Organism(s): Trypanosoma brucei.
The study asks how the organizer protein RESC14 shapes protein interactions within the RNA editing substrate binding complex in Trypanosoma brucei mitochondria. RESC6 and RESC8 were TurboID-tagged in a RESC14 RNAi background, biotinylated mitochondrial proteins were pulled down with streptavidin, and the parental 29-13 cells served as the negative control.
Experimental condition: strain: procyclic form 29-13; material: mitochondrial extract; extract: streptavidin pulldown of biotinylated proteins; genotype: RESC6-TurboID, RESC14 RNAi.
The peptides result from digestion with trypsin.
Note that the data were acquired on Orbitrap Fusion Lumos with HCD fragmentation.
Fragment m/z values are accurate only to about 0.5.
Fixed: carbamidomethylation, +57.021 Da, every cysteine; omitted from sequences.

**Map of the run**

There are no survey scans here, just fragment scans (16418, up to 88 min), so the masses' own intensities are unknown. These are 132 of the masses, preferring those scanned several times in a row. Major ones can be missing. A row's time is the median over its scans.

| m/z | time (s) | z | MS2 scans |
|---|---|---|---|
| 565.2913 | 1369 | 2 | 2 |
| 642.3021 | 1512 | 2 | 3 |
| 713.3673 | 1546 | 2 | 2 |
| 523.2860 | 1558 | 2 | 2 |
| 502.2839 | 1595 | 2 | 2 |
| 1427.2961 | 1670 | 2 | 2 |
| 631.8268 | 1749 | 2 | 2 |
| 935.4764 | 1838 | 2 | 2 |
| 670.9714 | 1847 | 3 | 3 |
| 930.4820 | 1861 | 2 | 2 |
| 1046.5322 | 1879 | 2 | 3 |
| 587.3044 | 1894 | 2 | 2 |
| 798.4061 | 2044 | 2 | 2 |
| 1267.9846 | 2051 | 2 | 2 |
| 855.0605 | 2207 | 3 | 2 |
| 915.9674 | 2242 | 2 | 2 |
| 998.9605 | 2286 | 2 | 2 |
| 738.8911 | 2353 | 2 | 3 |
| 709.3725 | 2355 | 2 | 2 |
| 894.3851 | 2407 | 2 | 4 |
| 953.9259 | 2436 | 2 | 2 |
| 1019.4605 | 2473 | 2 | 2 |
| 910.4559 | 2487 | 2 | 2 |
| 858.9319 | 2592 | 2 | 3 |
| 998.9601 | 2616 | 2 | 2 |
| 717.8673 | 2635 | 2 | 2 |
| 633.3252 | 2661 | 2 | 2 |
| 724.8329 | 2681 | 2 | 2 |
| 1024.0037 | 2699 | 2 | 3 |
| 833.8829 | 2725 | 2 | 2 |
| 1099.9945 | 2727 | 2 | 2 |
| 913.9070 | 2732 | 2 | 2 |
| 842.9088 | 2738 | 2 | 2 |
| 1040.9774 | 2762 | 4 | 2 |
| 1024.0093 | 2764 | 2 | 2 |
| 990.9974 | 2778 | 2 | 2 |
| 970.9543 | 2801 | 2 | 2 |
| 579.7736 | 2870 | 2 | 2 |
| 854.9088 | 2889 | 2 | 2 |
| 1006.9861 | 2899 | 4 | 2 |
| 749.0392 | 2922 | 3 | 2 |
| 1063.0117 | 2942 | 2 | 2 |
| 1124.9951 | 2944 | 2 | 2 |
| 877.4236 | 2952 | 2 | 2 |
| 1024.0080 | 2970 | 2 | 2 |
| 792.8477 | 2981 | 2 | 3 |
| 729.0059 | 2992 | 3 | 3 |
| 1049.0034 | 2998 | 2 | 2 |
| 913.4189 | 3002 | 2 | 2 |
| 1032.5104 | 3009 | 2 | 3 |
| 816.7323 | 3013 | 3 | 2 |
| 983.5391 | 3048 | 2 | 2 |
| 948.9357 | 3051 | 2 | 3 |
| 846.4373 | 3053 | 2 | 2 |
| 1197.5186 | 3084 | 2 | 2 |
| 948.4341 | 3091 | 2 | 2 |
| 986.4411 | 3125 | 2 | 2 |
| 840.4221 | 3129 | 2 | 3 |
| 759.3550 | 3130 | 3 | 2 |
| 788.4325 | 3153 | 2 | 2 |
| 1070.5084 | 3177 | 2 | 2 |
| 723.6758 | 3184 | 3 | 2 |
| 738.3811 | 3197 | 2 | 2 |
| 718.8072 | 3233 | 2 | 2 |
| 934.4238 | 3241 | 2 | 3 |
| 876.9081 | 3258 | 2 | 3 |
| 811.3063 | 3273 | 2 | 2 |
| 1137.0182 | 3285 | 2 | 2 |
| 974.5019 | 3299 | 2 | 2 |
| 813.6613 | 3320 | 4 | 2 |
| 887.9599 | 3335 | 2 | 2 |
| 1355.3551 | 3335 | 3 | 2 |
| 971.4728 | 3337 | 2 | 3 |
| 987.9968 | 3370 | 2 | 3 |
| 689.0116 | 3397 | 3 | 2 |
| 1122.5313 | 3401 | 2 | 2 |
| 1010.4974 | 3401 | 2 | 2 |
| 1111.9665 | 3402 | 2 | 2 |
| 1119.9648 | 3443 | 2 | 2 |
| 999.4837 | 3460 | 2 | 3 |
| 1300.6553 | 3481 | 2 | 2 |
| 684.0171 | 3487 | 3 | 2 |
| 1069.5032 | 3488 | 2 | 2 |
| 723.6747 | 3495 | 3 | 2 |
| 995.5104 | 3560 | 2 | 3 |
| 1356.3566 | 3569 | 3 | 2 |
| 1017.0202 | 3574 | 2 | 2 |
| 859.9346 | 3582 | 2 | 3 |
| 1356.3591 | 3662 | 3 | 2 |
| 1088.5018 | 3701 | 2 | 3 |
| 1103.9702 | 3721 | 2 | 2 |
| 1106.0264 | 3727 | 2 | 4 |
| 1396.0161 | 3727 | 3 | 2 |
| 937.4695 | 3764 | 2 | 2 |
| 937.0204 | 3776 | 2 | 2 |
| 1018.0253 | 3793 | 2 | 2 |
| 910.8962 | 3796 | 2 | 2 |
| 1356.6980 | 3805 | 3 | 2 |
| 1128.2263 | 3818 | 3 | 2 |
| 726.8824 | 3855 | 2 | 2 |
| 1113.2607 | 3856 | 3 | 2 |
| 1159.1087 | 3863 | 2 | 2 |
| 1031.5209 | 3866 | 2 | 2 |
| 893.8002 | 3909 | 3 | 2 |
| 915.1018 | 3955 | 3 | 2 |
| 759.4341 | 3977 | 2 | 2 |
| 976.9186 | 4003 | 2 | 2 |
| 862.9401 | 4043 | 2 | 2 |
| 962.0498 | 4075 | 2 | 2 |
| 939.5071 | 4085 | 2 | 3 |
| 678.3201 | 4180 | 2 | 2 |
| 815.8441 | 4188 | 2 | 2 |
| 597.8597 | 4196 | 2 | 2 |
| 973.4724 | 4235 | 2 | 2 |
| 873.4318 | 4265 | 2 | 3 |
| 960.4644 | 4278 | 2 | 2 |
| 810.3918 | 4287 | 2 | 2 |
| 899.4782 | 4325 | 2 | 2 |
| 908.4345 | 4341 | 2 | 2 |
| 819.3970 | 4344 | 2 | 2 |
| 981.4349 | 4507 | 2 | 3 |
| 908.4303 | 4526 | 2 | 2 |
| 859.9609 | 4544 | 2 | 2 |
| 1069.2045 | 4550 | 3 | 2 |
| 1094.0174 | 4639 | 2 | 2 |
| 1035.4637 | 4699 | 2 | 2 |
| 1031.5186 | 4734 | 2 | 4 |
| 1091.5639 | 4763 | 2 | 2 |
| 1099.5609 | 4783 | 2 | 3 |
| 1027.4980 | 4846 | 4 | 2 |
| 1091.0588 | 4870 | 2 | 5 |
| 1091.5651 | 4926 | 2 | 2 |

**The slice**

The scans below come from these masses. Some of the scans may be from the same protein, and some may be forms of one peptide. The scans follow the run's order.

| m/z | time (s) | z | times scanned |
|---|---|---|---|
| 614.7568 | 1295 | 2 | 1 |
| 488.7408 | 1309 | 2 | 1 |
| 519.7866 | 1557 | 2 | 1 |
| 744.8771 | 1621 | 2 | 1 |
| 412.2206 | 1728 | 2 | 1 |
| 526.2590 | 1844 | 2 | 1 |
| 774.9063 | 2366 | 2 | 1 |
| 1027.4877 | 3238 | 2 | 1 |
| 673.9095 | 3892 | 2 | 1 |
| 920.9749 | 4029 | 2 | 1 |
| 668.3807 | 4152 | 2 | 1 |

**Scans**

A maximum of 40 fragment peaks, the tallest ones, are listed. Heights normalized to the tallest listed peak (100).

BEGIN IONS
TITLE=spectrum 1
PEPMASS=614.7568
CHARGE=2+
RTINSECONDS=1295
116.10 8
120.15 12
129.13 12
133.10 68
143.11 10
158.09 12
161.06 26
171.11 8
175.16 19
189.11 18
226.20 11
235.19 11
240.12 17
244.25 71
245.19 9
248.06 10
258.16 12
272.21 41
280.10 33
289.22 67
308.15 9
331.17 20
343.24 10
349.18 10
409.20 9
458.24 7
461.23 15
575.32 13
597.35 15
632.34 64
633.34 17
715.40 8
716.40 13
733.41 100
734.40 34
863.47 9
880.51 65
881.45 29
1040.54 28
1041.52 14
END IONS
Rank 1: TSCFTGNGDNR (high)
Protein: Uncharacterized protein (Tb10.26.0630, Q389K6)
Assignments: 120.15 -> immonium F, 158.09 -> y1-NH3, 161.06 -> a2, 171.11 -> b2-H2O, 175.16 -> y1, 189.11 -> b2, 272.21 -> y2-NH3, 289.22 -> y2, 331.17 -> b3-H2O, 349.18 -> b3, 461.23 -> y4, 575.32 -> y5, 597.35 -> b5, 632.34 -> y6, 633.34 -> y6 13C, 715.40 -> y7-H2O, 716.40 -> y7-NH3, 733.41 -> y7, 734.40 -> y7 13C, 863.47 -> y8-NH3, 880.51 -> y8, 881.45 -> y8 13C, 1040.54 -> y9, 1041.52 -> y9 13C

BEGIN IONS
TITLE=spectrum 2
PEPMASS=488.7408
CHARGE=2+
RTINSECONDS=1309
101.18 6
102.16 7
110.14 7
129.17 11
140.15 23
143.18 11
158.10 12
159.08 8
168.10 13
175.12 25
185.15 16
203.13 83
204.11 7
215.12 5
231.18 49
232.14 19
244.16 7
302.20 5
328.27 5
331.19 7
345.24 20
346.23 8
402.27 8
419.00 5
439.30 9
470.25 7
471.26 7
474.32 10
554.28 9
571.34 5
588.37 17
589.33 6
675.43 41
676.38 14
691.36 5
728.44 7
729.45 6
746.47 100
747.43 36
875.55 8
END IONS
Rank 1: TEASNELGR (high)
Protein: Uncharacterized protein (Tb10.26.0630, Q389K6)
Assignments: 158.10 -> y1-NH3, 175.12 -> y1, 203.13 -> a2, 215.12 -> y2-NH3, 231.18 -> b2, 302.20 -> b3, 328.27 -> y3-NH3, 345.24 -> y3, 474.32 -> y4, 571.34 -> y5-NH3, 588.37 -> y5, 589.33 -> y5 13C, 675.43 -> y6, 676.38 -> y6 13C, 746.47 -> y7, 747.43 -> y7 13C, 875.55 -> y8

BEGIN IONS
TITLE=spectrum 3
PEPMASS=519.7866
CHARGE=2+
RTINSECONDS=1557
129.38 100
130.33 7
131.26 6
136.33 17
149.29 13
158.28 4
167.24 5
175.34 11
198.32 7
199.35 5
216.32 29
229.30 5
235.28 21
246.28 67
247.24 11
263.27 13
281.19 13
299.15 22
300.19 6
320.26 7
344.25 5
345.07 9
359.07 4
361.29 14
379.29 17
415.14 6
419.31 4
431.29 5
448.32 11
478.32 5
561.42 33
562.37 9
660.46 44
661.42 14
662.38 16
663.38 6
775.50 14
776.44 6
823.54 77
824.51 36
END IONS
Rank 1: SKYVLSDAR (high)
Protein: Uncharacterized protein (Tb10.26.0630, Q389K6)
Assignments: 136.33 -> immonium Y, 158.28 -> y1-NH3, 175.34 -> y1, 198.32 -> b2-H2O, 216.32 -> b2, 229.30 -> y2-NH3, 246.28 -> y2, 281.19 -> y5 2+, 344.25 -> y3-NH3, 361.29 -> y3 or b3-H2O, 379.29 -> b3, 431.29 -> y4-NH3, 448.32 -> y4, 478.32 -> b4, 561.42 -> y5, 562.37 -> y5 13C, 660.46 -> y6, 775.50 -> b7-H2O, 823.54 -> y7, 824.51 -> y7 13C

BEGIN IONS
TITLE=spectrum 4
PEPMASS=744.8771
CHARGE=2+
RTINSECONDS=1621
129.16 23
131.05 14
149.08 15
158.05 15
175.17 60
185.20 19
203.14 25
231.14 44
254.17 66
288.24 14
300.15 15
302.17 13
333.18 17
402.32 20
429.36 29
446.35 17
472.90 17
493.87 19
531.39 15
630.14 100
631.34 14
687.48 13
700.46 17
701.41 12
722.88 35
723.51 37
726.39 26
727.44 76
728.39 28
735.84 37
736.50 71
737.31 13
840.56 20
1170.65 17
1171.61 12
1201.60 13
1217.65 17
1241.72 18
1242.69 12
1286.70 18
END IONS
Relative to scan 2, the neutral mass is about 512.27 Da heavier. Recurring here: scan 2's b2, b3 and y1.
Rank 1: TEASNELGRENLR (high)
Protein: Uncharacterized protein (Tb10.26.0630, Q389K6)
Assignments: 158.05 -> y1-NH3, 175.17 -> y1, 203.14 -> a2, 231.14 -> b2, 288.24 -> y2, 302.17 -> b3, 402.32 -> y3, 429.36 -> y7 2+, 493.87 -> y8 2+, 531.39 -> y4, 630.14 -> y11 2+, 687.48 -> y5, 726.39 -> y6-H2O, 727.44 -> b7-H2O or y6-NH3, 735.84 -> precursor-H2O 2+, 840.56 -> y7-NH3, 1170.65 -> y10-NH3, 1171.61 -> y10-NH3 13C, 1201.60 -> b11, 1241.72 -> y11-NH3, 1242.69 -> y11-NH3 13C, 1286.70 -> a12

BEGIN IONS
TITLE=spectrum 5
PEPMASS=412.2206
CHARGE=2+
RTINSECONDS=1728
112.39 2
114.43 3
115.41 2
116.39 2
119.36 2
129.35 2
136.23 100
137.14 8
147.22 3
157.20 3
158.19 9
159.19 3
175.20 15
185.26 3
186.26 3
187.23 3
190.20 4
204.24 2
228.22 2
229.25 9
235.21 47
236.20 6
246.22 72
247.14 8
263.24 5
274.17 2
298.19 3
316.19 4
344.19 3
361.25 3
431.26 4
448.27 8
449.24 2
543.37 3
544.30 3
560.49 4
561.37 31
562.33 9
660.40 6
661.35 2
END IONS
Against scan 3, this peptide measures about 215.13 Da lighter. Recurring here: that scan's y1, y2, y4, y5 and y6. Shifted by that mass: that scan's b4 to 263.24 (b2 here).
Rank 1: YVLSDAR (high)
Protein: Uncharacterized protein (Tb10.26.0630, Q389K6)
Assignments: 157.20 -> y1-H2O, 158.19 -> y1-NH3, 175.20 -> y1, 228.22 -> y2-H2O, 229.25 -> y2-NH3, 235.21 -> a2, 246.22 -> y2, 263.24 -> b2, 344.19 -> y3-NH3, 361.25 -> y3, 431.26 -> y4-NH3, 448.27 -> y4, 449.24 -> y4 13C, 543.37 -> y5-H2O, 544.30 -> y5-NH3, 561.37 -> y5, 562.33 -> y5 13C, 660.40 -> y6, 661.35 -> y6 13C

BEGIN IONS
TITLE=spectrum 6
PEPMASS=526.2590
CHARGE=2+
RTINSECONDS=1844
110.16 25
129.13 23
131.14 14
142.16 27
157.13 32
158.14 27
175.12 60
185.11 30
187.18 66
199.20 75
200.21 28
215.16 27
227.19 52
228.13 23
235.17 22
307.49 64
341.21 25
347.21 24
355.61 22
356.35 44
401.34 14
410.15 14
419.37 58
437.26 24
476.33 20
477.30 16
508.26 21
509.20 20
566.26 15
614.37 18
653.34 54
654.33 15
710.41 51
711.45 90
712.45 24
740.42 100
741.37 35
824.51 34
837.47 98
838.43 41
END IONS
Rank 1: ITPSSEFDR (high)
Protein: Large ribosomal subunit protein uL4m (Tb11.02.3810, Q385G8)
Assignments: 157.13 -> y1-H2O, 175.12 -> y1, 187.18 -> a2, 215.16 -> b2, 419.37 -> y7 2+, 437.26 -> y3, 566.26 -> y4, 653.34 -> y5, 654.33 -> y5 13C, 740.42 -> y6, 741.37 -> y6 13C, 837.47 -> y7, 838.43 -> y7 13C

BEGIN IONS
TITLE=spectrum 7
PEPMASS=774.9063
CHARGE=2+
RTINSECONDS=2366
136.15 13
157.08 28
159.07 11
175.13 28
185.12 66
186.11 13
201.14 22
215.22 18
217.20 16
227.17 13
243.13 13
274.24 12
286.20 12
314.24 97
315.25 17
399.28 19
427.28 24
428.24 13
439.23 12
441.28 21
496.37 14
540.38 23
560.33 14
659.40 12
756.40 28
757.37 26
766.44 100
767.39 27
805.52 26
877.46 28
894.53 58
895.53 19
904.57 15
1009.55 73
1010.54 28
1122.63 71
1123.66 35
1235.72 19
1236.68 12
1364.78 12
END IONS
Rank 1: LAEILDQPEVHER (high)
Protein: IQ calmodulin-binding protein (Tb11.1220, Q4FKC2)
Assignments: 157.08 -> y1-H2O or a2, 175.13 -> y1, 185.12 -> b2, 286.20 -> a3 or y2-H2O, 314.24 -> b3, 399.28 -> a4, 427.28 -> b4, 441.28 -> y3, 496.37 -> y8-H2O 2+, 540.38 -> y4 or b5, 766.44 -> y6, 767.39 -> y6 13C, 877.46 -> y7-NH3, 894.53 -> y7, 895.53 -> y7 13C, 1009.55 -> y8, 1010.54 -> y8 13C, 1122.63 -> y9, 1123.66 -> y9 13C, 1235.72 -> y10, 1236.68 -> y10 13C, 1364.78 -> y11

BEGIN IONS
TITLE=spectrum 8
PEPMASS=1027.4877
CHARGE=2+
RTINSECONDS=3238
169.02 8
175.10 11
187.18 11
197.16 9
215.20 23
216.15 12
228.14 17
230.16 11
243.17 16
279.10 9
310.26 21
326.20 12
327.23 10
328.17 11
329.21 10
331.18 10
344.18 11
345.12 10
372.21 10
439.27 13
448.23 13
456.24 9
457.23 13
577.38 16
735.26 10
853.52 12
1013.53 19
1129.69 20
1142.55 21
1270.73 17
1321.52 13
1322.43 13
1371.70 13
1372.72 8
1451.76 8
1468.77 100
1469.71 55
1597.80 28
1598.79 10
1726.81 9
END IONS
Rank 1: LTLEEPTQECYLELCR (high)
Protein: Large ribosomal subunit protein uL4m (Tb11.02.3810, Q385G8)
Assignments: 175.10 -> y1, 187.18 -> a2, 197.16 -> b2-H2O, 215.20 -> b2, 310.26 -> b3-H2O, 328.17 -> b3, 439.27 -> b4-H2O, 448.23 -> y3, 457.23 -> b4, 577.38 -> y4, 853.52 -> y6, 1013.53 -> y7, 1142.55 -> y8, 1270.73 -> y9, 1371.70 -> y10, 1372.72 -> y10 13C, 1451.76 -> y11-NH3, 1468.77 -> y11, 1469.71 -> y11 13C, 1597.80 -> y12, 1598.79 -> y12 13C, 1726.81 -> y13

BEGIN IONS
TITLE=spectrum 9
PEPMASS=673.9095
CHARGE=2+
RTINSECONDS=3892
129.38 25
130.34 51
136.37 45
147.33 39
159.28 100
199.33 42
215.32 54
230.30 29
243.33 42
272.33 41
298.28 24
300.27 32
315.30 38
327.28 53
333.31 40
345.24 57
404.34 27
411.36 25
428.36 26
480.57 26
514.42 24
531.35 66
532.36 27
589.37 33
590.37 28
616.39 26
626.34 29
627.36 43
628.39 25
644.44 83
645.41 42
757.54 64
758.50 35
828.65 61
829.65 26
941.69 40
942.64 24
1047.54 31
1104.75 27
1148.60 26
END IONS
Rank 1: ELYLALLLDRK (high)
Protein: Succinate--CoA ligase [ADP-forming] subunit beta, mitochondrial (Tb10.6k15.3250, Q38AM2)
Assignments: 147.33 -> y1, 215.32 -> a2, 243.33 -> b2, 514.42 -> y4-NH3, 531.35 -> y4, 532.36 -> y4 13C, 644.44 -> y5, 645.41 -> y5 13C, 757.54 -> y6, 758.50 -> y6 13C, 828.65 -> y7, 829.65 -> y7 13C, 941.69 -> y8, 942.64 -> y8 13C, 1104.75 -> y9

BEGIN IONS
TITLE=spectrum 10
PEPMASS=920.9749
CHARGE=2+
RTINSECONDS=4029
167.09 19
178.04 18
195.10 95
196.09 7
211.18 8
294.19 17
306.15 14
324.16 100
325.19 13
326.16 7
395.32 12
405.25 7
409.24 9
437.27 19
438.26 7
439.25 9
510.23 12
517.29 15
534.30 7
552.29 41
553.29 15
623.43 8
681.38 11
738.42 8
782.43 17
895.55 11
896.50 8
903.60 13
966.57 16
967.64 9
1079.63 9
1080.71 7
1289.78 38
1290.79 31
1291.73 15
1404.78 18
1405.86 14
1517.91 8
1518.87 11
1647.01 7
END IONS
Rank 1: GHEIDPLLALTEEEFK (high)
Protein: 40S ribosomal protein S15, putative (Tb07.22O10.360, Q57XN7)
Assignments: 167.09 -> a2, 195.10 -> b2, 294.19 -> y2, 306.15 -> b3-H2O, 324.16 -> b3, 405.25 -> y3-H2O, 409.24 -> a4, 437.27 -> b4, 438.26 -> b4 13C, 552.29 -> y4 or b5, 681.38 -> y5, 782.43 -> y6, 895.55 -> y7, 896.50 -> y7 13C, 966.57 -> y8, 967.64 -> y8 13C, 1079.63 -> y9, 1080.71 -> y9 13C, 1289.78 -> y11, 1290.79 -> y11 13C, 1404.78 -> y12, 1405.86 -> y12 13C, 1517.91 -> y13, 1647.01 -> y14

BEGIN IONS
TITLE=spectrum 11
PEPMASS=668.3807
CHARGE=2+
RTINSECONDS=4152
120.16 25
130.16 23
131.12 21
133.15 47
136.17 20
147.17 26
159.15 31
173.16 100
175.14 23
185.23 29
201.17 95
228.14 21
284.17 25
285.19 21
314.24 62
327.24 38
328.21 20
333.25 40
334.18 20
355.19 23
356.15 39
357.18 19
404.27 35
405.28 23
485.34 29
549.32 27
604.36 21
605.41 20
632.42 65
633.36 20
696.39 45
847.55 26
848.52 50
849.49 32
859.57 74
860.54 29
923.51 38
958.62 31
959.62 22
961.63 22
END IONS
Rank 1: SILVNIFGGIM[+15.9949]R (high)
Protein: Succinate--CoA ligase [ADP-forming] subunit beta, mitochondrial (Tb10.6k15.3250, Q38AM2)
Assignments: 120.16 -> immonium F, 173.16 -> a2, 175.14 -> y1, 201.17 -> b2, 314.24 -> b3, 549.32 -> y5, 696.39 -> y6, 923.51 -> y8

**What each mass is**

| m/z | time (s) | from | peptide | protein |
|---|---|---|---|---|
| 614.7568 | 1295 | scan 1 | TSCFTGNGDNR | Uncharacterized protein (Q389K6) |
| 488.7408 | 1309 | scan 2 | TEASNELGR | Uncharacterized protein (Q389K6) |
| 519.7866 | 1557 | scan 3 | SKYVLSDAR | Uncharacterized protein (Q389K6) |
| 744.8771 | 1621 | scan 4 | TEASNELGRENLR | Uncharacterized protein (Q389K6) |
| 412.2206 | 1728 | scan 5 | YVLSDAR | Uncharacterized protein (Q389K6) |
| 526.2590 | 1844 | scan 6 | ITPSSEFDR | Large ribosomal subunit protein uL4m (Q385G8) |
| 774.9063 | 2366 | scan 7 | LAEILDQPEVHER | IQ calmodulin-binding protein (Q4FKC2) |
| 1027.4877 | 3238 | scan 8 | LTLEEPTQECYLELCR | Large ribosomal subunit protein uL4m (Q385G8) |
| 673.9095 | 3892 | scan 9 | ELYLALLLDRK | Succinate--CoA ligase [ADP-forming] subunit beta, mitochondrial (Q38AM2) |
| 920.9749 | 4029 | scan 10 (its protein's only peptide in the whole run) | GHEIDPLLALTEEEFK | Tb07.22O10.360 (rests on one peptide) |
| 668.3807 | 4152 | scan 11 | SILVNIFGGIM[+15.9949]R | Succinate--CoA ligase [ADP-forming] subunit beta, mitochondrial (Q38AM2) |

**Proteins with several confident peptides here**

- Scans 1, 2, 3, 4 and 5: 5 peptides of Uncharacterized protein (Tb10.26.0630, Q389K6). These scans cover residues 22-32, 84-92 and 103-115 of its 1386 residues.
- Scans 6 and 8: 2 peptides of Large ribosomal subunit protein uL4m (Tb11.02.3810, Q385G8). These scans cover residues 134-149 and 171-179 of its 351 residues.
- Scans 9 and 11: 2 peptides of Succinate--CoA ligase [ADP-forming] subunit beta, mitochondrial (Tb10.6k15.3250, Q38AM2). These scans cover residues 223-233 and 429-440 of its 506 residues.